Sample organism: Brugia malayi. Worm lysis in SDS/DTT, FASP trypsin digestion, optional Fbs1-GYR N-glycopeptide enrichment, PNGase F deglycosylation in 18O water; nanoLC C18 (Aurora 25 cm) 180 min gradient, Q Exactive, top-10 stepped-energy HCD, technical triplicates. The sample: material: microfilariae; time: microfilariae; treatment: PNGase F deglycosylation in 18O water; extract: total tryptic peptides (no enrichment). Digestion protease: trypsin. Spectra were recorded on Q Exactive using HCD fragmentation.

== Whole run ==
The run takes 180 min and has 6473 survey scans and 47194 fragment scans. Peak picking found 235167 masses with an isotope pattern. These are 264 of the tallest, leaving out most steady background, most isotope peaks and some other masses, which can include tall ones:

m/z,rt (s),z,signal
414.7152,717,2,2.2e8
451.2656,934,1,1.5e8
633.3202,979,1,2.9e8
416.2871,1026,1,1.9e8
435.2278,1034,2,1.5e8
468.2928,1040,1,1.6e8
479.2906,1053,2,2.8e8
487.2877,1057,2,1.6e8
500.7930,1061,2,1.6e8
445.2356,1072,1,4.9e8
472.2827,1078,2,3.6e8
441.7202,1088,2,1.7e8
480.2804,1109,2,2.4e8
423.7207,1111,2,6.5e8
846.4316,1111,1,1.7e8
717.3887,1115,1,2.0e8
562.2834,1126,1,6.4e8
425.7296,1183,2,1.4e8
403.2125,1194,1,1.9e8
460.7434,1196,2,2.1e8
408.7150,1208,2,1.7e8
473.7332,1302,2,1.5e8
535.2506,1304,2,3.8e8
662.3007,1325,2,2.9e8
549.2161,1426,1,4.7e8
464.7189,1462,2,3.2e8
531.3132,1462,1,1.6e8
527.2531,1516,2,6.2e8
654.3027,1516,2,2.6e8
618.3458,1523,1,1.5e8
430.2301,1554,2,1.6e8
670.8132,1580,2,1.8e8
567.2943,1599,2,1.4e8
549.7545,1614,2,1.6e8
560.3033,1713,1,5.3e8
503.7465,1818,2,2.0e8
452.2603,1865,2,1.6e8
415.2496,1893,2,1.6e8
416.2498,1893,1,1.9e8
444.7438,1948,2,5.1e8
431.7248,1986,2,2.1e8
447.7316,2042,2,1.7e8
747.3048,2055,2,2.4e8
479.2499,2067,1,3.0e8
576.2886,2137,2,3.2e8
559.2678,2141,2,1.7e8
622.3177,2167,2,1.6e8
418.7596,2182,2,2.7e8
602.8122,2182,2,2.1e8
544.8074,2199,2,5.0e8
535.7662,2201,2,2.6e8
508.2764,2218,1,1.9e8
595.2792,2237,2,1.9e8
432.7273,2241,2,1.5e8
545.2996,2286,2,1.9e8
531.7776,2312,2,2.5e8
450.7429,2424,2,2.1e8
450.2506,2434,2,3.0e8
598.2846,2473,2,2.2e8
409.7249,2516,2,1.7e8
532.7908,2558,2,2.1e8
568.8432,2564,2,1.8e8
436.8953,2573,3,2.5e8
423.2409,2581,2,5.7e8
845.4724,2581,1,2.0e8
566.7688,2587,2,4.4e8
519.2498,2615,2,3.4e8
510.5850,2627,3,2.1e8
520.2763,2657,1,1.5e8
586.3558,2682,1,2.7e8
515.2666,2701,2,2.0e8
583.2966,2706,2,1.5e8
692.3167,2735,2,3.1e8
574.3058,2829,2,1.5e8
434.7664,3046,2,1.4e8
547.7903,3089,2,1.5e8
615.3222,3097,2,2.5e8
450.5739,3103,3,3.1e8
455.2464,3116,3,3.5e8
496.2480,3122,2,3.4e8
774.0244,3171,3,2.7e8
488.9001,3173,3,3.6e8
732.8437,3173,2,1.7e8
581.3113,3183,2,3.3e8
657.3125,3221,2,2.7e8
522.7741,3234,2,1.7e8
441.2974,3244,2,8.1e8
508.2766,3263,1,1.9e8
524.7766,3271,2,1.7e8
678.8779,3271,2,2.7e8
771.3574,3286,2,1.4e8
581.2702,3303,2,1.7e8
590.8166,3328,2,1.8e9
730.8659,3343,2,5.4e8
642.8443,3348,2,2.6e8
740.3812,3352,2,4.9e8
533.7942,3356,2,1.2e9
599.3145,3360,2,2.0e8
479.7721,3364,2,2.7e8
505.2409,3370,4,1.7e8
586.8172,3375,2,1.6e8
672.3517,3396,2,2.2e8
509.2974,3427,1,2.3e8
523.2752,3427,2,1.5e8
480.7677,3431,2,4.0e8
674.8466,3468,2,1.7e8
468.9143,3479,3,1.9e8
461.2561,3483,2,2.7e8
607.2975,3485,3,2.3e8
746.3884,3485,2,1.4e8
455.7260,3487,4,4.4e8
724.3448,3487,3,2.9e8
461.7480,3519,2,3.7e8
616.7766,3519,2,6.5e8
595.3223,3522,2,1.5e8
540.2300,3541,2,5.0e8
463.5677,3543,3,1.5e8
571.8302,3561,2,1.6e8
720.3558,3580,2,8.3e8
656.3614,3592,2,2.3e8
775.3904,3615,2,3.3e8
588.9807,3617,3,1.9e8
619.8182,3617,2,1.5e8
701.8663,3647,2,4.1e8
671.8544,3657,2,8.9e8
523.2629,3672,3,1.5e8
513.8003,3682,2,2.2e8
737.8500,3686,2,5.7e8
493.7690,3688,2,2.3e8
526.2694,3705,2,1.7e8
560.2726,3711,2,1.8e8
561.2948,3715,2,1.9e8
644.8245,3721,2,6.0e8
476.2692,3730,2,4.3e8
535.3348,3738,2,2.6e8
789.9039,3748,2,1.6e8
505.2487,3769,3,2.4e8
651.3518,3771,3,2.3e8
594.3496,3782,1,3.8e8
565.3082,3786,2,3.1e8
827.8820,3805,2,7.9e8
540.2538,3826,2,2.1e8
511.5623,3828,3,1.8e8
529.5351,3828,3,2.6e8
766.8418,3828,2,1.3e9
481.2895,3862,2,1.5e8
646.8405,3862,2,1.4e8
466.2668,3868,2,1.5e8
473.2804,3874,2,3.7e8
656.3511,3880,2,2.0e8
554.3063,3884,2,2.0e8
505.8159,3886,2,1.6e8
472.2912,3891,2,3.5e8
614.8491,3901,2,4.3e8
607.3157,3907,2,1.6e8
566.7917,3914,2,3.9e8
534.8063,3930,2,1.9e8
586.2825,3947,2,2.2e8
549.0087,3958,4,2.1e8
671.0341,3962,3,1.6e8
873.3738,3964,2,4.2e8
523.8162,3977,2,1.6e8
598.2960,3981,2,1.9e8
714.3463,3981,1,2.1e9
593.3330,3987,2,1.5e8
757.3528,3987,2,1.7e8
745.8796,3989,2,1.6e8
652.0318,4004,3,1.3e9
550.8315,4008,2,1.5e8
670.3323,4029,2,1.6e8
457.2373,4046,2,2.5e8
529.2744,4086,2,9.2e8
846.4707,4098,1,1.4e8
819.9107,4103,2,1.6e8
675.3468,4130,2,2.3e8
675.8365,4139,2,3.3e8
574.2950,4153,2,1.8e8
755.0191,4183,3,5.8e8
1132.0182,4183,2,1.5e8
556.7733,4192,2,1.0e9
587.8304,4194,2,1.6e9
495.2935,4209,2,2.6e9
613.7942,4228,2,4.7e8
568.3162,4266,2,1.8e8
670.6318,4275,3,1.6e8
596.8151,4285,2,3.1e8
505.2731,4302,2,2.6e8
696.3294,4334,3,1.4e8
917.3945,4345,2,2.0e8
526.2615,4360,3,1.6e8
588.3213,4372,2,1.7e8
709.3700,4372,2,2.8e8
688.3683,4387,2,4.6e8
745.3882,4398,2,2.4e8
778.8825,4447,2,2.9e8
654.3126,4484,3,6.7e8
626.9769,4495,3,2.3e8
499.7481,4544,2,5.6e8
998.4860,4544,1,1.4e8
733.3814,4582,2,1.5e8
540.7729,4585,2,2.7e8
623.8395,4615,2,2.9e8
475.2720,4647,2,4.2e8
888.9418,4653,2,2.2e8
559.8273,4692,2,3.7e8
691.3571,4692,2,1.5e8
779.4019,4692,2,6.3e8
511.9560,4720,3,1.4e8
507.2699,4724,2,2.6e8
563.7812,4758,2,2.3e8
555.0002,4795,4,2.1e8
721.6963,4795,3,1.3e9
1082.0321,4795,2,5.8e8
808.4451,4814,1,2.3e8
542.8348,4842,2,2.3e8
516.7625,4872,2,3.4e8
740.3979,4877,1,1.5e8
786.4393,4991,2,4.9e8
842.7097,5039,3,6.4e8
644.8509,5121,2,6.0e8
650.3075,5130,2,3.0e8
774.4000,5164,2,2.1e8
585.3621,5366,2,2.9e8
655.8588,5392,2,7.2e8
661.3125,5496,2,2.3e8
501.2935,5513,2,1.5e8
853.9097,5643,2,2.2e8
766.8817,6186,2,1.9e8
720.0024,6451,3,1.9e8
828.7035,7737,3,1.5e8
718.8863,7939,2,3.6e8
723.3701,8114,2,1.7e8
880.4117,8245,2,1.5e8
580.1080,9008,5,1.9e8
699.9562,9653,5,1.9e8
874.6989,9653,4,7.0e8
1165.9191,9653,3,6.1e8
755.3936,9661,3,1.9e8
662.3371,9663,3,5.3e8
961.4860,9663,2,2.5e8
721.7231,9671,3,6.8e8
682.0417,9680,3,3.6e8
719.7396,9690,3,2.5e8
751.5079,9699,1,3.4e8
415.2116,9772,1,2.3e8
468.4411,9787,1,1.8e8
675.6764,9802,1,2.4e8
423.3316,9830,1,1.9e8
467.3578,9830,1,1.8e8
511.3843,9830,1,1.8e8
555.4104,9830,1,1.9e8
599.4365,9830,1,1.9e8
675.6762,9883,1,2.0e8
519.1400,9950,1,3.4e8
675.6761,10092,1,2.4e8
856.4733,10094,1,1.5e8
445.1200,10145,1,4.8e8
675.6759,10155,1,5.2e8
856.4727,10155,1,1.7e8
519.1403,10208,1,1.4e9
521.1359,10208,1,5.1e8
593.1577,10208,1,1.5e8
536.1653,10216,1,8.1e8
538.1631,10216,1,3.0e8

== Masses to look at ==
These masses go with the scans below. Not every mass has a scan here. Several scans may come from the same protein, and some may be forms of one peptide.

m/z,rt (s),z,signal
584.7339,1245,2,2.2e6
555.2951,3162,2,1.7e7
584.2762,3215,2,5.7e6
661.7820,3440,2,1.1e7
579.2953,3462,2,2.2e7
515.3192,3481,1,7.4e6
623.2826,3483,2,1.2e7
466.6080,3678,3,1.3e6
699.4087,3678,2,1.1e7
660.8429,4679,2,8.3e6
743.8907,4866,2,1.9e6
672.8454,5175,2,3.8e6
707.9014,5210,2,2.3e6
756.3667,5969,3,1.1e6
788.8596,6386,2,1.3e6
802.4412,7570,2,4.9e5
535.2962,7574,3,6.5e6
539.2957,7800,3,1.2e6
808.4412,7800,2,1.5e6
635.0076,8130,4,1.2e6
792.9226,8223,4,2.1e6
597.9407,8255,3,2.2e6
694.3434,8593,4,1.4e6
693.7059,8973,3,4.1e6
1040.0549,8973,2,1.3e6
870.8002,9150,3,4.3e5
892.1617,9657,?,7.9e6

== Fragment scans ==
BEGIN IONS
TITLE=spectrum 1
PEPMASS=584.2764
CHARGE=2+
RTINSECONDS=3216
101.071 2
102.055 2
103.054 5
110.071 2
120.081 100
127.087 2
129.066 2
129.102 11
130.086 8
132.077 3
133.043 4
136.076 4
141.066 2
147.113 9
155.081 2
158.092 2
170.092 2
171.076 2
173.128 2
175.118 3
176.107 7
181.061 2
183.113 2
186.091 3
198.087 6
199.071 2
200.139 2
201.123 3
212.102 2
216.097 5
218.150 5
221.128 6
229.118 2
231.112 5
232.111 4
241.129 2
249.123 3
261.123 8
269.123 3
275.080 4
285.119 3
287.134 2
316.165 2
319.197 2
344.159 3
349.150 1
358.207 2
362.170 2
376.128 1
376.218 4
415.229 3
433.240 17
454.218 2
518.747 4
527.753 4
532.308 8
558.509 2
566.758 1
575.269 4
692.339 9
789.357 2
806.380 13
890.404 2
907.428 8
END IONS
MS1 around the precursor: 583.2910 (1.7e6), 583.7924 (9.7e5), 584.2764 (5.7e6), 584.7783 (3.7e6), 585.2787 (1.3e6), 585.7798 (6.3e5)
Fragment ions:
120.081 → F immonium
129.102 → y1-H2O+
130.086 → y1-NH3+
133.043 → C(cam) immonium
147.113 → y1+
198.087 → int(TN-H2O)
200.139 → y2-H2O+
201.123 → y2-NH3+
216.097 → int(TN)
218.150 → y2+
221.128 → int(FT-CO)
231.112 → int(FT-H2O)
249.123 → int(FT)
261.123 → b2+
275.080 → int(NC[Carbamidomethyl])
287.134 → int(GGTA)
319.197 → y3+
344.159 → b3-H2O+
358.207 → y4-H2O+
362.170 → b3+
376.128 → int(TNC[Carbamidomethyl])
376.218 → y4+
415.229 → y5-H2O+
433.240 → y5+
454.218 → y9++
518.747 → y10-H2O++
527.753 → y10++
532.308 → y6+
575.269 → prec-H2O++
692.339 → y7+
789.357 → y8-NH3+
806.380 → y8+
890.404 → y9-NH3+
907.428 → y9+
Potential peptides: {"[Acetyl]-AFTNC[Carbamidomethyl]VGGTAK": "secure, 99%"}
Source protein: Bm4305 (Bm4305, A0A0H5S564)

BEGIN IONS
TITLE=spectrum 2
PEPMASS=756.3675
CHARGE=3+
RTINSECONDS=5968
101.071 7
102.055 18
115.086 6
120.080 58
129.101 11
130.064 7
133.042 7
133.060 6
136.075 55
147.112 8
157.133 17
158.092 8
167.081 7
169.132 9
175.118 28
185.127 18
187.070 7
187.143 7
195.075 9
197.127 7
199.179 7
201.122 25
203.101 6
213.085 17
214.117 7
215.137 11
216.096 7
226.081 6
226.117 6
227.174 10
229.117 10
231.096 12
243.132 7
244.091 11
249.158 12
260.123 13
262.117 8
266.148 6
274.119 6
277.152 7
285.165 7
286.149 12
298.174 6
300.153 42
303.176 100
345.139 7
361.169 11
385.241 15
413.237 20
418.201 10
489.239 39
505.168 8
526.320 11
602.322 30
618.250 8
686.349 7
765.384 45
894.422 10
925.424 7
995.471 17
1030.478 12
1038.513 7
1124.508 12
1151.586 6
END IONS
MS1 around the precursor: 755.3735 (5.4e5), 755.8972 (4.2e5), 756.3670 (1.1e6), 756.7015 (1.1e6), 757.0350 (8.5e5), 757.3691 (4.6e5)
Fragment ions:
101.071 → Q immonium
102.055 → E immonium
133.042 → C(cam) immonium
136.075 → Y immonium
157.133 → a2+
158.092 → y1-NH3+
175.118 → y1+
185.127 → b2+
187.070 → int(AD)
199.179 → int(IL-CO)
201.122 → int(DI-CO)
203.101 → int(ET-CO)
213.085 → int(ET-H2O)
215.137 → int(EI-CO)
216.096 → int(TN)
226.081 → int(NE-H2O)
227.174 → int(IL)
229.117 → int(DI)
231.096 → int(ET)
243.132 → int(EI)
244.091 → int(NE)
249.158 → int(YL-CO)
274.119 → int(LC[Carbamidomethyl])
277.152 → int(YL)
285.165 → y2-H2O+
286.149 → y2-NH3+
300.153 → b3+
303.176 → y2+
345.139 → int(TNE)
385.241 → a4+
413.237 → b4+
418.201 → y3+
489.239 → y4+
505.168 → int(C[Carbamidomethyl]TNE)
526.320 → b5+
602.322 → y5+
686.349 → b6+
765.384 → y6+
894.422 → y7+
995.471 → y8+
1030.478 → b9+
1124.508 → y9+
Potential peptides: {"LADILC[Carbamidomethyl]TNEIETEYLADQR": "secure, 99%"}
Source protein: Ribokinase (Bm18203, A0A5S6PFE9)

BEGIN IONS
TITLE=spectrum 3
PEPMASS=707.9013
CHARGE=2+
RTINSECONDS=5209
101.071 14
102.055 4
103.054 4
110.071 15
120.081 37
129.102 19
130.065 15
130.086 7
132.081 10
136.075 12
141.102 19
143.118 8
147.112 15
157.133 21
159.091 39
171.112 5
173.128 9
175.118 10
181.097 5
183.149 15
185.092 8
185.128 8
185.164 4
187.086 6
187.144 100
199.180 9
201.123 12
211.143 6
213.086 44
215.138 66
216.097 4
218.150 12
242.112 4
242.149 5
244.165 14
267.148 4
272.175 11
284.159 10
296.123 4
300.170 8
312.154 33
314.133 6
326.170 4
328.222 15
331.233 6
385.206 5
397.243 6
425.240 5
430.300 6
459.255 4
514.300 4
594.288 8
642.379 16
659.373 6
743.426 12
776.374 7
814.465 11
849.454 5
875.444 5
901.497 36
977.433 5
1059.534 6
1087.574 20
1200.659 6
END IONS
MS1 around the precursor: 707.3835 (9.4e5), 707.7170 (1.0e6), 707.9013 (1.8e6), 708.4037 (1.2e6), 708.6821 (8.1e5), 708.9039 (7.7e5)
Fragment ions:
129.102 → y1-H2O+
130.086 → y1-NH3+
147.112 → y1+
157.133 → int(IA-CO)
159.091 → W immonium
185.092 → int(PD-CO)
185.128 → int(IA)
187.144 → a2+
201.123 → y2-NH3+
213.086 → int(PD)
215.138 → b2+
218.150 → y2+
272.175 → int(LW-CO)
296.123 → int(TPD-H2O)
300.170 → int(LW)
312.154 → int(PDV)
314.133 → int(TPD)
328.222 → b3+
331.233 → y3+
425.240 → int(PDVI)
430.300 → y4+
514.300 → b4+
642.379 → y6+
743.426 → y7+
814.465 → y8+
901.497 → y9+
1087.574 → y10+
1200.659 → y11+
Potential peptides: {"TLLWSATPDVIAK": "secure, 99%"}
Source protein: Oxysterol-binding protein (bma-obr-3, A0A0H5S730)

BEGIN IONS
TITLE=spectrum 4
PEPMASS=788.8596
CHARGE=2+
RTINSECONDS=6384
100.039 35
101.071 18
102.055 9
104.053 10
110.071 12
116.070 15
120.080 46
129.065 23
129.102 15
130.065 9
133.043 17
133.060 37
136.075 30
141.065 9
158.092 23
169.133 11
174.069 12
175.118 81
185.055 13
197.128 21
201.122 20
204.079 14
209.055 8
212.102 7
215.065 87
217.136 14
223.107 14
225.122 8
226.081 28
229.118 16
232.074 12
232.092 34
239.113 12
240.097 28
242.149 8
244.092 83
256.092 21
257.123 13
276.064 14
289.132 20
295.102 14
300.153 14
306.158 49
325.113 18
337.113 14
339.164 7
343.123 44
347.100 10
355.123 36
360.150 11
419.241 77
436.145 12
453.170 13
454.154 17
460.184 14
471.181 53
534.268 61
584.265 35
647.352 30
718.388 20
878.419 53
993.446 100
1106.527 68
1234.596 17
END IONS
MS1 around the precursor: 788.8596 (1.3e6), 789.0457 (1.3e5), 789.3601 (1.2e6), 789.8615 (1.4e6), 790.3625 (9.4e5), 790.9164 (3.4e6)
Fragment ions:
100.039 → b1+
101.071 → Q immonium
104.053 → M immonium
133.043 → C(cam) immonium
158.092 → y1-NH3+
175.118 → y1+
201.122 → int(LD-CO)
204.079 → int(C[Carbamidomethyl]A-CO)
215.065 → b2+
229.118 → int(LD)
232.074 → int(C[Carbamidomethyl]A)
242.149 → int(QL)
244.092 → int(DQ)
257.123 → int(QQ)
276.064 → int(DC[Carbamidomethyl])
289.132 → y2-NH3+
300.153 → int(ALD)
306.158 → y2+
325.113 → b3-H2O+
343.123 → b3+
347.100 → int(DC[Carbamidomethyl]A)
419.241 → y3+
453.170 → b4-H2O+
454.154 → b4-NH3+
460.184 → int(LDC[Carbamidomethyl]A)
471.181 → b4+
534.268 → y4+
584.265 → b5+
647.352 → y5+
718.388 → y6+
878.419 → y7+
993.446 → y8+
1106.527 → y9+
1234.596 → y10+
Potential peptides: {"[Acetyl]-GDQQLDC[Carbamidomethyl]ALDLMR": "secure, 99%"}
Source protein: F-actin-capping protein subunit beta (bma-cap-2, A0A0H5S6L4)

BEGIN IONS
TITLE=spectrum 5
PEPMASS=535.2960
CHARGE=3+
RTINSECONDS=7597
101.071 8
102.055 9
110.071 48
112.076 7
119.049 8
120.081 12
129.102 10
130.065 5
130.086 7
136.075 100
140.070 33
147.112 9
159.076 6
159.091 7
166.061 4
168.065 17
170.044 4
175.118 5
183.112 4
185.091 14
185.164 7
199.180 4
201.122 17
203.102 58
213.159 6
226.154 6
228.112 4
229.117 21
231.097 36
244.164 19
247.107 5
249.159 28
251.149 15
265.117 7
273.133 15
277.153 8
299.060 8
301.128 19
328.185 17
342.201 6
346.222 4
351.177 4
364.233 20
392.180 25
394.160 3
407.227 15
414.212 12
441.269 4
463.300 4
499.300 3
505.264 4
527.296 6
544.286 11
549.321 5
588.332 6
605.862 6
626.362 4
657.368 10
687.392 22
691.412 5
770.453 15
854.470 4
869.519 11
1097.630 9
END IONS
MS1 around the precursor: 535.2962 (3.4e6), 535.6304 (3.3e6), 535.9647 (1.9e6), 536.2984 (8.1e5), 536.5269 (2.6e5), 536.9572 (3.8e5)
Fragment ions:
102.055 → E immonium
110.071 → H immonium
129.102 → y1-H2O+
130.086 → y1-NH3+
136.075 → Y immonium
147.112 → y1+
185.164 → int(LV-CO)
201.122 → int(LD-CO)
203.102 → a2+
213.159 → int(LV)
226.154 → y2-H2O+
229.117 → int(LD)
231.097 → b2+
244.164 → y2+
249.159 → int(YL-CO)
251.149 → int(IH)
273.133 → int(HY-CO)
277.153 → int(YL)
301.128 → int(HY)
328.185 → int(DLV)
342.201 → int(LDL)
364.233 → int(LIH)
392.180 → int(YLD)
394.160 → b3+
407.227 → y3+
414.212 → int(IHY)
441.269 → int(LDLV)
463.300 → int(VLIH)
505.264 → int(YLDL)
527.296 → int(LIHY)
544.286 → y4+
549.321 → y9++
605.862 → y10++
657.368 → y5+
687.392 → y11++
770.453 → y6+
869.519 → y7+
1097.630 → y9+
Potential peptides: {"TEYLDLVLIHYPK": "secure, 99%"}
Source protein: Bm4305 (Bm4305, A0A0H5S564)

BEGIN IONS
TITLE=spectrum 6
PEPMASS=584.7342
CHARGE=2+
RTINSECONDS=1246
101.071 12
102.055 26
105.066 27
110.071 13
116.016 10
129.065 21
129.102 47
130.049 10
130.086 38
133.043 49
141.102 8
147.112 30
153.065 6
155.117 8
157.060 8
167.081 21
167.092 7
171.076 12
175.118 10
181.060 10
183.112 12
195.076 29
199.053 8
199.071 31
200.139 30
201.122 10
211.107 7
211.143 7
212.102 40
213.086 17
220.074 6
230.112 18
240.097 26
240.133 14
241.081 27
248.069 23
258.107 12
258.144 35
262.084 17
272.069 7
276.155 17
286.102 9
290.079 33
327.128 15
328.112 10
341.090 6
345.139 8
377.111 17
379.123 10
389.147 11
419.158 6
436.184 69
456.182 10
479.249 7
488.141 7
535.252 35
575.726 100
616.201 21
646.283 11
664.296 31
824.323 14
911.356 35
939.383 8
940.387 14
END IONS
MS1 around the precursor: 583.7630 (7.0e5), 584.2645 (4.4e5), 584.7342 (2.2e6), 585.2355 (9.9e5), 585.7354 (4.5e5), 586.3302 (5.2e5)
Fragment ions:
101.071 → a1+
102.055 → E immonium
129.102 → y1-H2O+
130.086 → y1-NH3+
133.043 → C(cam) immonium
147.112 → y1+
220.074 → int(SC[Carbamidomethyl]-CO)
230.112 → a2+
240.097 → b2-H2O+
241.081 → b2-NH3+
248.069 → int(SC[Carbamidomethyl])
258.107 → b2+
258.144 → y2-H2O+
262.084 → int(C[Carbamidomethyl]E-CO)
272.069 → int(C[Carbamidomethyl]E-H2O)
276.155 → y2+
290.079 → int(C[Carbamidomethyl]E)
327.128 → b3-H2O+
328.112 → b3-NH3+
345.139 → b3+
377.111 → int(ESC[Carbamidomethyl])
389.147 → int(C[Carbamidomethyl]EV)
419.158 → y3-NH3+
436.184 → y3+
456.182 → y7++
488.141 → b4-NH3+
535.252 → y4+
575.726 → prec-H2O++
616.201 → b5-H2O+
646.283 → y5-H2O+
664.296 → y5+
824.323 → y6+
911.356 → y7+
Potential peptides: {"QESC[Carbamidomethyl]EVC[Carbamidomethyl]EK": "secure, 99%"}
Source protein: Mesencephalic astrocyte-derived neurotrophic factor homolog (bma-manf-1, A0A0H5SHT3)

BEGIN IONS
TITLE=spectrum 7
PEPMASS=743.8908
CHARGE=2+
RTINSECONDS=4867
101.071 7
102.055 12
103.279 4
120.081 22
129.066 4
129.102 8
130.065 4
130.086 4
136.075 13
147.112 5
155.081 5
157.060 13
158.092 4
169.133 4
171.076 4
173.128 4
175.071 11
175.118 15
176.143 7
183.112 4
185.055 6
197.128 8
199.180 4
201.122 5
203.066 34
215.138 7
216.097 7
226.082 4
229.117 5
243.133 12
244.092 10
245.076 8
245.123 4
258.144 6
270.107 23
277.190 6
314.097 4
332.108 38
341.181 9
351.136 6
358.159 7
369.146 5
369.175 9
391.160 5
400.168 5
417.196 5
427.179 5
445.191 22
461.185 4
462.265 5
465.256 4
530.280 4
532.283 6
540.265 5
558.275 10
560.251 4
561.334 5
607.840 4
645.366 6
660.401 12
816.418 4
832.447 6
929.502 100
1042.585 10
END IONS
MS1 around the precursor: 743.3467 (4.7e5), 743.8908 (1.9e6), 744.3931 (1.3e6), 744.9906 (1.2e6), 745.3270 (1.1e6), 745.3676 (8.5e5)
Fragment ions:
102.055 → E immonium
155.081 → int(PG)
158.092 → y1-NH3+
173.128 → int(SI-CO)
175.071 → a2+
175.118 → y1+
183.112 → int(SI-H2O)
185.055 → b2-H2O+
201.122 → int(SI)
203.066 → b2+
215.138 → int(EL-CO)
243.133 → int(EL)
245.076 → int(DE)
245.123 → y2-NH3+
270.107 → int(PGD)
314.097 → b3-H2O+
332.108 → b3+
358.159 → int(DEL)
369.175 → int(PGDV)
417.196 → a4+
427.179 → b4-H2O+
445.191 → b4+
462.265 → y4+
465.256 → y9++
530.280 → a5+
540.265 → b5-H2O+
558.275 → b5+
561.334 → y5+
660.401 → y6+
832.447 → y8+
929.502 → y9+
1042.585 → y10+
Potential peptides: {"SDELLPGDVVSISR": "secure, 99%"}
Source protein: BMA-CATP-8 (bma-catp-8, A0A0K0IYJ9)

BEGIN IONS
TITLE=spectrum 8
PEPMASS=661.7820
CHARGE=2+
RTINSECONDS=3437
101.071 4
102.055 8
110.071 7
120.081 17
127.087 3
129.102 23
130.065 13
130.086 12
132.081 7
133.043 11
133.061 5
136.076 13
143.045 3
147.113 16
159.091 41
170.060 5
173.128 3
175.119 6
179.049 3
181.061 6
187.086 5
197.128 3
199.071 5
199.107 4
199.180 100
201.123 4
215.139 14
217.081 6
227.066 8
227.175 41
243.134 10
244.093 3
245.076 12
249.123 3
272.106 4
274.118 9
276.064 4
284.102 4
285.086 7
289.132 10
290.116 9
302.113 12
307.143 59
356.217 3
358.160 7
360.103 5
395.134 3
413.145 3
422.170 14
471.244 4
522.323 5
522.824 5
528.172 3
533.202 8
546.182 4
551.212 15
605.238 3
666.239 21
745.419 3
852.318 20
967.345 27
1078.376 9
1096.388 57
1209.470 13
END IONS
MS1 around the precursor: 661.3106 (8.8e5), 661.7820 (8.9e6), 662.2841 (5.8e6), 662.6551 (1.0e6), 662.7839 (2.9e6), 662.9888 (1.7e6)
Fragment ions:
102.055 → E immonium
129.102 → y1-H2O+
130.086 → y1-NH3+
133.043 → C(cam) immonium
147.113 → y1+
159.091 → W immonium
199.180 → a2+
215.139 → int(LE-CO)
217.081 → int(ED-CO)
227.066 → int(ED-H2O)
227.175 → b2+
243.134 → int(LE)
245.076 → int(ED)
274.118 → int(DW-CO)
276.064 → int(DC[Carbamidomethyl])
289.132 → y2-H2O+
290.116 → y2-NH3+
302.113 → int(DW)
307.143 → y2+
356.217 → b3+
358.160 → int(LED)
360.103 → int(DED)
422.170 → y3+
471.244 → b4+
533.202 → y4-H2O+
546.182 → int(EDWD)
551.212 → y4+
605.238 → y9++
666.239 → y5+
852.318 → y6+
967.345 → y7+
1078.376 → y8-H2O+
1096.388 → y8+
1209.470 → y9+
Potential peptides: {"ILEDWDEDC[Carbamidomethyl]K": "secure, 99%"}
Source protein: Mesencephalic astrocyte-derived neurotrophic factor homolog (bma-manf-1, A0A0H5SHT3)

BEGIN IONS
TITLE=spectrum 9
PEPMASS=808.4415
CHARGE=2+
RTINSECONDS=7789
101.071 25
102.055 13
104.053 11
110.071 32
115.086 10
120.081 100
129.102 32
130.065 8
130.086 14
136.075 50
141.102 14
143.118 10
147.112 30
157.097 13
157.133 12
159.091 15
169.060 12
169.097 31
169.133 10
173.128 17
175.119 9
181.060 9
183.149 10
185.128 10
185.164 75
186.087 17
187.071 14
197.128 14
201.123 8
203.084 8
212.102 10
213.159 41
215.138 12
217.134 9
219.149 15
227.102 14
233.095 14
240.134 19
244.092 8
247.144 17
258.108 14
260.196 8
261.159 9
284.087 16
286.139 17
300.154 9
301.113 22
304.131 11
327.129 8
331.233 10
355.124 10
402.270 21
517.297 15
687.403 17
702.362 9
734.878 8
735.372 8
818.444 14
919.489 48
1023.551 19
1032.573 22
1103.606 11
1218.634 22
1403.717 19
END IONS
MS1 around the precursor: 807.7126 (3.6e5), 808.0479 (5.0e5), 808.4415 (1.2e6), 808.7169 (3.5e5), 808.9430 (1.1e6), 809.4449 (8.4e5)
Fragment ions:
101.071 → Q immonium
104.053 → M immonium
129.102 → y1-H2O+
130.086 → y1-NH3+
147.112 → y1+
185.164 → a2+
213.159 → b2+
258.108 → int(DAA)
260.196 → y2+
286.139 → int(AVD)
300.154 → int(DAI)
301.113 → int(GQD)
304.131 → int(TMA)
331.233 → y3+
402.270 → y4+
517.297 → y5+
687.403 → y7+
702.362 → y14++
818.444 → y8+
919.489 → y9+
1032.573 → y10+
1103.606 → y11+
1218.634 → y12+
1403.717 → y14+
Potential peptides: {"IVGQDAITMAVDAALK": "secure, 99%"}
Source protein: Bm4305 (Bm4305, A0A0H5S564)

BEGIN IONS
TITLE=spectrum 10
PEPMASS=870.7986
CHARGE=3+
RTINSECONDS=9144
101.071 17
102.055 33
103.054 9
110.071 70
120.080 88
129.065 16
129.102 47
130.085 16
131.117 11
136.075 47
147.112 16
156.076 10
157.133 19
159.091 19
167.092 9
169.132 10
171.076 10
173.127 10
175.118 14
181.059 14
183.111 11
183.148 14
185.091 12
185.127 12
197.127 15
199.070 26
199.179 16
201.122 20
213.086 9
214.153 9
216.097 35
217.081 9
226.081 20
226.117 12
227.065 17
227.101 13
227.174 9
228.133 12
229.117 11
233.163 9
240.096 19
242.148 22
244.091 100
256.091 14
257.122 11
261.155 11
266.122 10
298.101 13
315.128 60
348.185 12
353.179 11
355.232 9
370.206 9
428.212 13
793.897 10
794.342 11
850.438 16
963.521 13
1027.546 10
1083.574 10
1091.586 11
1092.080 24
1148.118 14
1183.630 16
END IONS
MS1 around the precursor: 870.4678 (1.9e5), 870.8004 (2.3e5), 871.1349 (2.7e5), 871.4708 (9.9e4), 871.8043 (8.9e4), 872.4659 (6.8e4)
Fragment ions:
101.071 → Q immonium
102.055 → E immonium
110.071 → H immonium
129.102 → y1-H2O+
130.085 → y1-NH3+
147.112 → y1+
216.097 → a2+
226.081 → b2-H2O+
227.065 → b2-NH3+
244.091 → b2+
261.155 → y2+
266.122 → int(GHA)
298.101 → b3-NH3+
315.128 → b3+
348.185 → y3+
355.232 → int(QLL)
370.206 → int(LQQ)
428.212 → b4+
793.897 → y15++
794.342 → y7+
850.438 → y16++
963.521 → y18++
1027.546 → y19++
1091.586 → y20++
1092.080 → y20++ iso1
1148.118 → y21++
1183.630 → y22++
Potential peptides: {"NEALQQLLLSTGHALLIDTTESNK as its M+1 isotope": "probable, 90%"}
Source protein: Uncharacterized protein (Bm2323, A0A4E9F927)

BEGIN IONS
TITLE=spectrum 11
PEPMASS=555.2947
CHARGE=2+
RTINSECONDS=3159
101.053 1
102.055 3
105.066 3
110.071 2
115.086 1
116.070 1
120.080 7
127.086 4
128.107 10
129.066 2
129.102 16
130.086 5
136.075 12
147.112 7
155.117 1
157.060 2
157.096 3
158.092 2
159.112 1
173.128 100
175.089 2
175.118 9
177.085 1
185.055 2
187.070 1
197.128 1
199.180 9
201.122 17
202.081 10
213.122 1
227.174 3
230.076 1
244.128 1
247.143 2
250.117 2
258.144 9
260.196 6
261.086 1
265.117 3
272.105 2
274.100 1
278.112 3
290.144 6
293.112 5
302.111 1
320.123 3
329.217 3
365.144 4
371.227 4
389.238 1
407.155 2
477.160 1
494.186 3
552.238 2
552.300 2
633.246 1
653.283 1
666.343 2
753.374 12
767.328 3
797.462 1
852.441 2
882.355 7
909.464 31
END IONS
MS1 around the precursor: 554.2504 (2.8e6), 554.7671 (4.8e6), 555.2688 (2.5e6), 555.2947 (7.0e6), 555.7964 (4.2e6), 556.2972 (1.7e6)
Fragment ions:
102.055 → E immonium
129.102 → y1-H2O+
130.086 → y1-NH3+
136.075 → Y immonium
147.112 → y1+
157.096 → int(GV)
173.128 → a2+
201.122 → b2+
202.081 → int(SN)
244.128 → int(GVS)
250.117 → int(NY-CO)
258.144 → b3+
260.196 → y2+
265.117 → int(YE-CO)
278.112 → int(NY)
293.112 → int(YE)
365.144 → int(SNY)
371.227 → y3-H2O+
389.238 → y3+
407.155 → int(NYE)
494.186 → int(SNYE)
552.300 → y4+
666.343 → y5+
753.374 → y6+
852.441 → y7+
909.464 → y8+
Potential peptides: {"SIGVSNYEIK": "secure, 99%"}
Source protein: Bm4305 (Bm4305, A0A0H5S564)

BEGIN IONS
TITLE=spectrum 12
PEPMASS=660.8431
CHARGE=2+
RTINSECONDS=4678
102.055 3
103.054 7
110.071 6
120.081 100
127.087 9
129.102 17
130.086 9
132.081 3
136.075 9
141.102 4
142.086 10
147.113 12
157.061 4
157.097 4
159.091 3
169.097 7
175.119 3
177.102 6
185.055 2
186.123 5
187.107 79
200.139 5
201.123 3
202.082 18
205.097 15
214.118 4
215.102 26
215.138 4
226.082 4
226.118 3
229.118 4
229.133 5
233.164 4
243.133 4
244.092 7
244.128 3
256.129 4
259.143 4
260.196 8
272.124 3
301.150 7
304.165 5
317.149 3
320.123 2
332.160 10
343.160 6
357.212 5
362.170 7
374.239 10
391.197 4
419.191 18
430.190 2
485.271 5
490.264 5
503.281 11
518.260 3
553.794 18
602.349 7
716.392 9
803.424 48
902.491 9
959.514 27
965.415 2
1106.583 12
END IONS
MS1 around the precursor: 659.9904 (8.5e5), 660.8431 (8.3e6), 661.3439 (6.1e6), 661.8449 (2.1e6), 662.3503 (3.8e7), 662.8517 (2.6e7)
Fragment ions:
102.055 → E immonium
120.081 → F immonium
129.102 → y1-H2O+
130.086 → y1-NH3+
147.113 → y1+
157.097 → int(GV)
177.102 → int(FG-CO)
186.123 → int(NV-CO)
187.107 → a2+
201.123 → int(VE-CO)
202.082 → int(SN)
205.097 → int(FG)
214.118 → int(NV)
215.102 → b2+
226.082 → int(EN-H2O)
226.118 → int(GVS-H2O)
229.118 → int(VE)
244.092 → int(EN)
244.128 → int(GVS)
260.196 → y2+
301.150 → int(VSN)
304.165 → int(VFG)
343.160 → int(NVE)
357.212 → y3-NH3+
362.170 → b3+
374.239 → y3+
391.197 → a4+
419.191 → b4+
430.190 → int(SNVE)
485.271 → y4-H2O+
490.264 → a5+
503.281 → y4+
518.260 → b5+
553.794 → y10++
602.349 → y5+
716.392 → y6+
803.424 → y7+
902.491 → y8+
959.514 → y9+
1106.583 → y10+
Potential peptides: {"DVFGVSNVENLK": "secure, 99%"}
Source protein: Ribokinase (Bm18203, A0A5S6PFE9)

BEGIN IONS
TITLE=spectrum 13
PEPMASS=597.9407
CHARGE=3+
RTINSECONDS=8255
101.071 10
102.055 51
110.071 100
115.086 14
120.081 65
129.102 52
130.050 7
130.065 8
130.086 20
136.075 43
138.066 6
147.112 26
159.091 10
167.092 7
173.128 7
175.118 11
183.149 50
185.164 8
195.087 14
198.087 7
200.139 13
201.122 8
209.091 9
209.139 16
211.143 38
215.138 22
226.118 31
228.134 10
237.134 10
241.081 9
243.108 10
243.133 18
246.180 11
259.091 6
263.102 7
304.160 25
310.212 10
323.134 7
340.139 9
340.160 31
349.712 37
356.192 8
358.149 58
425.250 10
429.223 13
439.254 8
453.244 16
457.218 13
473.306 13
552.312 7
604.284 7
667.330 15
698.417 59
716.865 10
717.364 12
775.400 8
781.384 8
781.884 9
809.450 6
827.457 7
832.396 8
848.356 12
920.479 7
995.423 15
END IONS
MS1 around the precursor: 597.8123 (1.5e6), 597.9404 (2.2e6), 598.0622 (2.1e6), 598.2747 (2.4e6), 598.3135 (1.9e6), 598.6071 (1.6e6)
Fragment ions: no ion series assigned
Potential peptides: unassigned

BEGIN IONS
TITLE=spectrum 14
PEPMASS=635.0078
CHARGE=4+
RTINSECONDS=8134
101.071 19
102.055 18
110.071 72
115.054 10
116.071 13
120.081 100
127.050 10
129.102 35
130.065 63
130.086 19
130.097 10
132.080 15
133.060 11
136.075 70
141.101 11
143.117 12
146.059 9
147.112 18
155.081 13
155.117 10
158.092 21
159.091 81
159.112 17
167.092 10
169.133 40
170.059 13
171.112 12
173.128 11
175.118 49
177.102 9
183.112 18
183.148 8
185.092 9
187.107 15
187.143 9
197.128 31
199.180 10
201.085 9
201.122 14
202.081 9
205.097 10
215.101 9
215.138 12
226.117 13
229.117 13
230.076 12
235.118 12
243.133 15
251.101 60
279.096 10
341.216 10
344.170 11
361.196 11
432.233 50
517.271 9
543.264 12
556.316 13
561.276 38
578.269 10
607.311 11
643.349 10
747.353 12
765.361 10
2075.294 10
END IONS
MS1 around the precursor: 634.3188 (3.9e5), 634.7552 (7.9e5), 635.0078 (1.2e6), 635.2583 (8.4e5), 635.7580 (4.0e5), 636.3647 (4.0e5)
Fragment ions: no ion series assigned
Potential peptides: no peptide assigned

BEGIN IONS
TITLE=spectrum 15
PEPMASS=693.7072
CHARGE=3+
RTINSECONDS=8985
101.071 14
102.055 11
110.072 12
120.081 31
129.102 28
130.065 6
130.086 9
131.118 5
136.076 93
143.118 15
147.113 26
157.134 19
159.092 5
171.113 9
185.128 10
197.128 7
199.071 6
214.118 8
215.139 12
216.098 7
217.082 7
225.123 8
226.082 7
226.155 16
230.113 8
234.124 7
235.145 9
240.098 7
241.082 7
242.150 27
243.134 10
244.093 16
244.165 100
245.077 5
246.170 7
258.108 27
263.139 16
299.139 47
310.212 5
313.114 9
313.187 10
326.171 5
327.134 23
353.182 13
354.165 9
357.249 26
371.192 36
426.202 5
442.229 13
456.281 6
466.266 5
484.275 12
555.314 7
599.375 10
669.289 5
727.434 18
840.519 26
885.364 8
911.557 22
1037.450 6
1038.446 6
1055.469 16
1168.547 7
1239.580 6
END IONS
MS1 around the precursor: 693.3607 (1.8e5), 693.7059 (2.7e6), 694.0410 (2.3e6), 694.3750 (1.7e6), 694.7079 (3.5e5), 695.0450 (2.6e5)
Fragment ions:
101.071 → Q immonium
102.055 → E immonium
129.102 → y1-H2O+
130.086 → y1-NH3+
136.076 → Y immonium
143.118 → int(LG-CO)
147.113 → y1+
157.134 → int(IA-CO)
171.113 → int(LG)
185.128 → int(IA)
199.071 → int(ES-H2O)
214.118 → int(VN)
215.139 → int(EL-CO)
216.098 → int(NE-CO)
217.082 → int(ES)
225.123 → int(EL-H2O)
226.082 → int(NE-H2O)
226.155 → y2-H2O+
230.113 → int(QE-CO)
235.145 → int(YV-CO)
240.098 → int(QE-H2O)
242.150 → int(LQ)
243.134 → int(EL)
244.093 → int(NE)
244.165 → y2+
258.108 → int(QE)
263.139 → int(YV)
299.139 → a2+
313.187 → int(ALQ)
327.134 → b2+
353.182 → int(LQE-H2O)
357.249 → y3+
371.192 → int(LQE)
426.202 → b3+
442.229 → int(ALQE)
456.281 → y8++
484.275 → int(LQEL)
599.375 → y5+
669.289 → b5+
727.434 → y6+
840.519 → y7+
885.364 → b7+
911.557 → y8+
1037.450 → b9-H2O+
1038.446 → b9-NH3+
1055.469 → b9+
1168.547 → b10+
1239.580 → b11+
Potential peptides: {"YYVNESELGIALQELLPK": "secure, 99%"}
Source protein: Bm4305 (Bm4305, A0A0H5S564)

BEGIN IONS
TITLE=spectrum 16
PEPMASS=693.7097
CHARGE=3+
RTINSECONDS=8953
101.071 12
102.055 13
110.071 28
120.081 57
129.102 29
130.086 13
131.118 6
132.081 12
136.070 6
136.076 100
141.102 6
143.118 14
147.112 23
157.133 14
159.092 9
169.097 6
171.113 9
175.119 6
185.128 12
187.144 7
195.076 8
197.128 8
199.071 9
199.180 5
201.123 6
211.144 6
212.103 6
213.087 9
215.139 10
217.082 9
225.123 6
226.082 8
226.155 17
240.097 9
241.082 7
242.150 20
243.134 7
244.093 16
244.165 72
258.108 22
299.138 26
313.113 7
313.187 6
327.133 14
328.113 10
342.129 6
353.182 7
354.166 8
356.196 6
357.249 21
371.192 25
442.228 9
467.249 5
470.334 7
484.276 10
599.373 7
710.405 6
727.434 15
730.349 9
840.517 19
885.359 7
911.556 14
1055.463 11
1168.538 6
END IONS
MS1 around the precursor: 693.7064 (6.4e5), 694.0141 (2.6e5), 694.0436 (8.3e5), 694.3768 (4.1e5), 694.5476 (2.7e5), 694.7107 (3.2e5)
Same precursor as scan 15. Shared peaks include scan 15's b10+, y1+, y2+, y3+, y5+, y6+, y7+ and y8+.
Fragment ions:
101.071 → Q immonium
102.055 → E immonium
129.102 → y1-H2O+
130.086 → y1-NH3+
136.076 → Y immonium
147.112 → y1+
226.155 → y2-H2O+
242.150 → int(GIA)
244.165 → y2+
299.138 → a2+
313.187 → int(ALQ)
327.133 → b2+
353.182 → int(LQE-H2O)
357.249 → y3+
371.192 → int(LQE)
442.228 → int(ALQE)
470.334 → y4+
484.276 → int(LQEL)
599.373 → y5+
710.405 → y6-NH3+
727.434 → y6+
840.517 → y7+
885.359 → b7+
911.556 → y8+
1055.463 → b9+
1168.538 → b10+
Potential peptides: {"YYVNESELGIALQELLPK": "probable, 90%"}
Source protein: Bm4305 (Bm4305, A0A0H5S564)

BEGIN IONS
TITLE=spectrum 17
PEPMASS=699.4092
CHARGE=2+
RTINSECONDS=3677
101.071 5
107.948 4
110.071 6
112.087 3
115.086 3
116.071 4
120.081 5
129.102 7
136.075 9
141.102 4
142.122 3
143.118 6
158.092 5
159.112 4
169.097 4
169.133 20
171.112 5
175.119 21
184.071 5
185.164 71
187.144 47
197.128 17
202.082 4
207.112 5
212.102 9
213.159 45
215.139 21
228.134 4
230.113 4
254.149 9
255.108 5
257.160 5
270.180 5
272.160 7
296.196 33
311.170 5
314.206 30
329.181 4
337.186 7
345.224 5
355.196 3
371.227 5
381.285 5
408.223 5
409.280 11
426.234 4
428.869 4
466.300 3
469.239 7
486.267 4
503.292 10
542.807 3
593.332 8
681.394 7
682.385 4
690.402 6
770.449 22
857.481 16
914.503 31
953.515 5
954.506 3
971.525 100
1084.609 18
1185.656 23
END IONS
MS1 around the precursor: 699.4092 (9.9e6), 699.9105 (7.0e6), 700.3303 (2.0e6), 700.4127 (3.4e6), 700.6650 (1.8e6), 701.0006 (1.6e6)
Fragment ions:
112.087 → R-NH3 immonium
141.102 → int(AP-CO)
143.118 → int(LG-CO)
158.092 → y1-NH3+
169.097 → int(AP)
169.133 → int(PV-CO)
171.112 → int(LG)
175.119 → y1+
184.071 → int(GGS-H2O)
185.164 → a2+
187.144 → int(IT-CO)
197.128 → int(PV)
202.082 → int(GGS)
212.102 → int(GTA-H2O)
213.159 → b2+
215.139 → int(IT)
228.134 → int(LGG)
230.113 → int(GTA)
254.149 → int(PVG)
257.160 → y2-NH3+
272.160 → int(TLG)
296.196 → b3-H2O+
314.206 → b3+
329.181 → int(TLGG)
345.224 → y3+
355.196 → int(SAPV)
409.280 → b4-H2O+
426.234 → int(PVGTA)
466.300 → b5-H2O+
486.267 → y11++
503.292 → y5+
542.807 → y12++
593.332 → y13++
681.394 → b8-H2O+
682.385 → y7-NH3+
690.402 → prec-H2O++
770.449 → y8+
857.481 → y9+
914.503 → y10+
953.515 → y11-H2O+
954.506 → y11-NH3+
971.525 → y11+
1084.609 → y12+
1185.656 → y13+
Potential peptides: {"VITLGGSAPVGTAVR": "secure, 99%"}
Source protein: Phosphatidylinositol-4,5-bisphosphate 4-phosphatase (Bm7065, A0A0K0JQT1)

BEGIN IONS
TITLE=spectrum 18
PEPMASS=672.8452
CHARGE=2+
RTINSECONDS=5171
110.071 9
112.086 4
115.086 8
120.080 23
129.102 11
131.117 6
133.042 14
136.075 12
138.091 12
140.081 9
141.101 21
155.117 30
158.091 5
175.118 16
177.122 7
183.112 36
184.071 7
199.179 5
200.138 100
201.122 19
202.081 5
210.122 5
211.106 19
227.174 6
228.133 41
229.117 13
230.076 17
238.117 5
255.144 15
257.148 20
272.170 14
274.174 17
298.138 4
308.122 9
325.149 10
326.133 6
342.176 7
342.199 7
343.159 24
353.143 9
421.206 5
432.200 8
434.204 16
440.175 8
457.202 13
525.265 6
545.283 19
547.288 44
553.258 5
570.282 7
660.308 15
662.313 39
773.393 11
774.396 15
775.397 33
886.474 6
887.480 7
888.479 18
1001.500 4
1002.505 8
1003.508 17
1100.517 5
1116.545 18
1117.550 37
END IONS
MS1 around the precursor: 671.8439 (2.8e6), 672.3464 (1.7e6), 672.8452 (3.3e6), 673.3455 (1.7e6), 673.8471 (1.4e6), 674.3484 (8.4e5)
Fragment ions:
112.086 → R-NH3 immonium
133.042 → C(cam) immonium
158.091 → y1-NH3+
175.118 → y1+
200.138 → a2+
210.122 → b2-H2O+
211.106 → b2-NH3+
228.133 → b2+
255.144 → y2-NH3+
272.170 → y2+
325.149 → b3-NH3+
342.176 → b3+
342.199 → int(DLI)
343.159 → int(LND)
432.200 → y3+
440.175 → b4-NH3+
457.202 → b4+
545.283 → y4+
553.258 → b5-NH3+
570.282 → b5+
660.308 → y5+
773.393 → y6+
774.396 → y6+ iso1
775.397 → y6+ iso2
886.474 → y7+
887.480 → y7+ iso1
888.479 → y7+ iso2
1001.500 → y8+
1002.505 → y8+ iso1
1003.508 → y8+ iso2
Potential peptides: {"NLNDLIDLC[Carbamidomethyl]PR as its M+2 isotope": "secure, 99%"}
Source protein: F-actin-capping protein subunit beta (bma-cap-2, A0A0H5S6L4)

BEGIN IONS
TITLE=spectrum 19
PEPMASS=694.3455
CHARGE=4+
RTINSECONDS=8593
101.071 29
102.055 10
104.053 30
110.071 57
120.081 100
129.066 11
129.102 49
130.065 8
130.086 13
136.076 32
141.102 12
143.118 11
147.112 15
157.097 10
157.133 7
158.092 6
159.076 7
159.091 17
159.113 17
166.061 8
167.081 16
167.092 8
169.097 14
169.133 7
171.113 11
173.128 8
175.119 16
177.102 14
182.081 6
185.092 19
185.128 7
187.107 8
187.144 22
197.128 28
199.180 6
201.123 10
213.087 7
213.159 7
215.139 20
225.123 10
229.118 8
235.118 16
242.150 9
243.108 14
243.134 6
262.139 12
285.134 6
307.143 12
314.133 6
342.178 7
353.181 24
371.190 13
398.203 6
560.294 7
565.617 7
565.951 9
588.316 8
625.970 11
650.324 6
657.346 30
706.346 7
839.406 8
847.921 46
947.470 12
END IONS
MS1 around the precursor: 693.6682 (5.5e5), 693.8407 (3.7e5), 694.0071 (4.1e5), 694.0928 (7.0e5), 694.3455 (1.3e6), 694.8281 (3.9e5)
Fragment ions:
101.071 → Q immonium
102.055 → a1+
104.053 → M immonium
110.071 → H immonium
120.081 → F immonium
157.097 → int(PS-CO)
158.092 → y1-NH3+
159.113 → int(SV-CO)
167.081 → int(PS-H2O)
169.097 → int(SV-H2O)
175.119 → y1+
185.092 → int(PS)
187.107 → int(SV)
201.123 → int(VE-CO)
215.139 → a2+
225.123 → b2-H2O+
229.118 → int(VE)
235.118 → int(HP)
242.150 → int(IQ)
243.108 → int(NQ)
243.134 → b2+
285.134 → int(FH)
342.178 → int(VNQ)
353.181 → b3-H2O+
371.190 → b3+
398.203 → int(PSVN)
560.294 → y4+
565.617 → y14+++
565.951 → y14+++ iso1
657.346 → y5+
706.346 → y11++
839.406 → y14-NH3++
847.921 → y14++
947.470 → b8+
Potential peptides: {"EIQIFGQMMPSVNQVEFHPHFTR as its M+2 isotope": "probable, 90%"}
Source protein: Bm4305 (Bm4305, A0A0H5S564)

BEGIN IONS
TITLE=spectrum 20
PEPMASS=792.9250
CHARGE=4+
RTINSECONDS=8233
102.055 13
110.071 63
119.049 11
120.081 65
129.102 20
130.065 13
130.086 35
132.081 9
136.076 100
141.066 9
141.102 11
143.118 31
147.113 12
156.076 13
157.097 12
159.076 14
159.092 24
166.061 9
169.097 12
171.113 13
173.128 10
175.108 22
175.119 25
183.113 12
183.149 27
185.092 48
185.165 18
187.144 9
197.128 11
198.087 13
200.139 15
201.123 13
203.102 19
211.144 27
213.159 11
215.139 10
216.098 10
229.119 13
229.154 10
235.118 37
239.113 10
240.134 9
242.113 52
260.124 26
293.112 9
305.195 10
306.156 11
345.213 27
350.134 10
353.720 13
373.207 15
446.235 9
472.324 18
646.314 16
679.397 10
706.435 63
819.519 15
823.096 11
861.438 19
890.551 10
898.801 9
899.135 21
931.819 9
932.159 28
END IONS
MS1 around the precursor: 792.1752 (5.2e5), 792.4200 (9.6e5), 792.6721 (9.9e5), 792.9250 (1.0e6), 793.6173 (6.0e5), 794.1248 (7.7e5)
Fragment ions: no ion series assigned
Potential peptides: none found

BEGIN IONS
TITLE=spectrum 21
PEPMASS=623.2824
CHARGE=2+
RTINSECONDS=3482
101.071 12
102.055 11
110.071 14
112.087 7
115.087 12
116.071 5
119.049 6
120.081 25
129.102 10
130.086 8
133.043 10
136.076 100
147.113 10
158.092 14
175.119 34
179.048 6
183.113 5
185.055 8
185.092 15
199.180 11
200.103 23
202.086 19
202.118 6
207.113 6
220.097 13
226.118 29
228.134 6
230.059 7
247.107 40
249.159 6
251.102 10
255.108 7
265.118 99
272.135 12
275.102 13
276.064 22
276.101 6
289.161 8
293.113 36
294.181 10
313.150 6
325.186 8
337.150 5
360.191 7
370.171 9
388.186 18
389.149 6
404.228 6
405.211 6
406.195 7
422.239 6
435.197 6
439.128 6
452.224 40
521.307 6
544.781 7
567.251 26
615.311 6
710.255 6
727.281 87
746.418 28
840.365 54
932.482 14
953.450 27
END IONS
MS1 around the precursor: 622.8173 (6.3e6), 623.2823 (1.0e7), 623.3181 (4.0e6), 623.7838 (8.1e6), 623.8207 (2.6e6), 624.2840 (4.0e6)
Fragment ions:
102.055 → a1+
112.087 → R-NH3 immonium
133.043 → C(cam) immonium
136.076 → Y immonium
158.092 → y1-NH3+
175.119 → y1+
265.118 → a2+
272.135 → y2-NH3+
275.102 → b2-H2O+
276.064 → int(C[Carbamidomethyl]D)
289.161 → y2+
293.113 → b2+
388.186 → b3-H2O+
389.149 → int(LC[Carbamidomethyl]D)
406.195 → b3+
435.197 → y3-NH3+
439.128 → int(C[Carbamidomethyl]DY)
452.224 → y3+
567.251 → y4+
710.255 → y5-NH3+
727.281 → y5+
840.365 → y6+
953.450 → y7+
Potential peptides: {"EYLLC[Carbamidomethyl]DYNR": "secure, 99%"}
Source protein: F-actin-capping protein subunit beta (bma-cap-2, A0A0H5S6L4)

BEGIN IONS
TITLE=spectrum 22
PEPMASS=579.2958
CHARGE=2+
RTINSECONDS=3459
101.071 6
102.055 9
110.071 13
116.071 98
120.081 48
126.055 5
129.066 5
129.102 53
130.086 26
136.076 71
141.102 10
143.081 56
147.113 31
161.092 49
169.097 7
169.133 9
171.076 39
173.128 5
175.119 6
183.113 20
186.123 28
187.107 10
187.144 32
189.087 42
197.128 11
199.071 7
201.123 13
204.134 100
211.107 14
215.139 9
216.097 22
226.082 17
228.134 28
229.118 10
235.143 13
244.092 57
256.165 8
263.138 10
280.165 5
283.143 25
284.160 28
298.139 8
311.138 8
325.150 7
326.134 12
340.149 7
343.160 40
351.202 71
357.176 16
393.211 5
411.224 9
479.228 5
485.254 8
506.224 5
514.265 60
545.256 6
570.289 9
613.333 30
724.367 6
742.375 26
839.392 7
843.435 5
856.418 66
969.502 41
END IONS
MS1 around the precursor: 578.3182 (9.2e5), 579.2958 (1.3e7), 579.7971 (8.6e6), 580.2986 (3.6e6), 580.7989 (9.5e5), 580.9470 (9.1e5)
Fragment ions:
102.055 → E immonium
120.081 → F immonium
129.102 → y1-H2O+
130.086 → y1-NH3+
136.076 → Y immonium
147.113 → y1+
161.092 → a2+
171.076 → b2-H2O+
186.123 → y2-H2O+
187.107 → y2-NH3+
187.144 → int(TL-CO)
189.087 → b2+
197.128 → int(TL-H2O)
201.123 → int(EV-CO)
204.134 → y2+
211.107 → int(EV-H2O)
215.139 → int(TL)
216.097 → int(NE-CO)
226.082 → int(NE-H2O)
228.134 → int(LN)
229.118 → int(EV)
235.143 → int(VY-CO)
244.092 → int(NE)
263.138 → int(VY)
283.143 → int(YF-CO)
284.160 → b3-H2O+
311.138 → int(YF)
325.150 → int(NEV-H2O)
343.160 → int(NEV)
351.202 → y3+
357.176 → int(LNE)
485.254 → y8++
506.224 → int(NEVY)
514.265 → y4+
545.256 → b5+
570.289 → prec-H2O++
613.333 → y5+
724.367 → y6-H2O+
742.375 → y6+
839.392 → y7-NH3+
856.418 → y7+
969.502 → y8+
Potential peptides: {"STLNEVYFGK": "secure, 99%"}
Source protein: F-actin-capping protein subunit beta (bma-cap-2, A0A0H5S6L4)

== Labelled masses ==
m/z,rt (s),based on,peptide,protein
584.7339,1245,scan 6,QESC[Carbamidomethyl]EVC[Carbamidomethyl]EK,bma-manf-1
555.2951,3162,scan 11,SIGVSNYEIK,Bm4305 (A0A0H5S564)
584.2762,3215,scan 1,[Acetyl]-AFTNC[Carbamidomethyl]VGGTAK,Bm4305 (A0A0H5S564)
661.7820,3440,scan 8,ILEDWDEDC[Carbamidomethyl]K,bma-manf-1
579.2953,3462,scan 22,STLNEVYFGK,bma-cap-2
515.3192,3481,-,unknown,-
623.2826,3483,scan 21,EYLLC[Carbamidomethyl]DYNR,bma-cap-2
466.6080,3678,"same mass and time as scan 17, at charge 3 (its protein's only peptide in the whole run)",VITLGGSAPVGTAVR,"Phosphatidylinositol-4,5-bisphosphate 4-phosphatase (A0A0K0JQT1) (rests on one peptide)"
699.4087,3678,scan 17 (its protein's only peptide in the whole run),VITLGGSAPVGTAVR,"Phosphatidylinositol-4,5-bisphosphate 4-phosphatase (A0A0K0JQT1) (rests on one peptide)"
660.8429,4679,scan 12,DVFGVSNVENLK,Ribokinase (A0A5S6PFE9)
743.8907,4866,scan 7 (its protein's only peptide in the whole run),SDELLPGDVVSISR,bma-catp-8 (rests on one peptide)
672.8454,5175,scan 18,NLNDLIDLC[Carbamidomethyl]PR as its M+2 isotope,bma-cap-2
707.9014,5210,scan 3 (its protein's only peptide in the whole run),TLLWSATPDVIAK,bma-obr-3 (rests on one peptide)
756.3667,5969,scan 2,LADILC[Carbamidomethyl]TNEIETEYLADQR,Ribokinase (A0A5S6PFE9)
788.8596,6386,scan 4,[Acetyl]-GDQQLDC[Carbamidomethyl]ALDLMR,bma-cap-2
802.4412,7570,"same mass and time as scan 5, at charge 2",TEYLDLVLIHYPK,Bm4305 (A0A0H5S564)
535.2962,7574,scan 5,TEYLDLVLIHYPK,Bm4305 (A0A0H5S564)
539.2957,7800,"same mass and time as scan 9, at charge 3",IVGQDAITMAVDAALK,Bm4305 (A0A0H5S564)
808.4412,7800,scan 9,IVGQDAITMAVDAALK,Bm4305 (A0A0H5S564)
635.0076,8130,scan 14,unknown,-
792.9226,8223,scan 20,unknown,-
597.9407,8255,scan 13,unknown,-
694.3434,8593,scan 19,EIQIFGQMMPSVNQVEFHPHFTR as its M+2 isotope,Bm4305 (A0A0H5S564)
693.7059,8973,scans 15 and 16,YYVNESELGIALQELLPK,Bm4305 (A0A0H5S564)
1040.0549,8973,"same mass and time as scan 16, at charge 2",YYVNESELGIALQELLPK,Bm4305 (A0A0H5S564)
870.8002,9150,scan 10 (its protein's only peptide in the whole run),NEALQQLLLSTGHALLIDTTESNK as its M+1 isotope,Uncharacterized protein (A0A4E9F927) (rests on one peptide)
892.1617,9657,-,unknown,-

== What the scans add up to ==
- Scans 1, 5, 9, 11, 15, 16 and 19: 6 peptides of Bm4305 (Bm4305, A0A0H5S564). These scans cover residues 2-12, 29-44, 55-72, 110-122, 155-164 and 168-190 of its 296 residues.
- Scans 2 and 12: 2 peptides of Ribokinase (Bm18203, A0A5S6PFE9). These scans cover residues 63-74 and 177-195 of its 307 residues.
- Scans 4, 18, 21 and 22: 4 peptides of F-actin-capping protein subunit beta (bma-cap-2, A0A0H5S6L4). These scans cover residues 2-14, 24-34, 58-66 and 227-236 of its 269 residues.
- Scans 6 and 8: 2 peptides of Mesencephalic astrocyte-derived neurotrophic factor homolog (bma-manf-1, A0A0H5SHT3). These scans cover residues 42-50 and 157-166 of its 190 residues.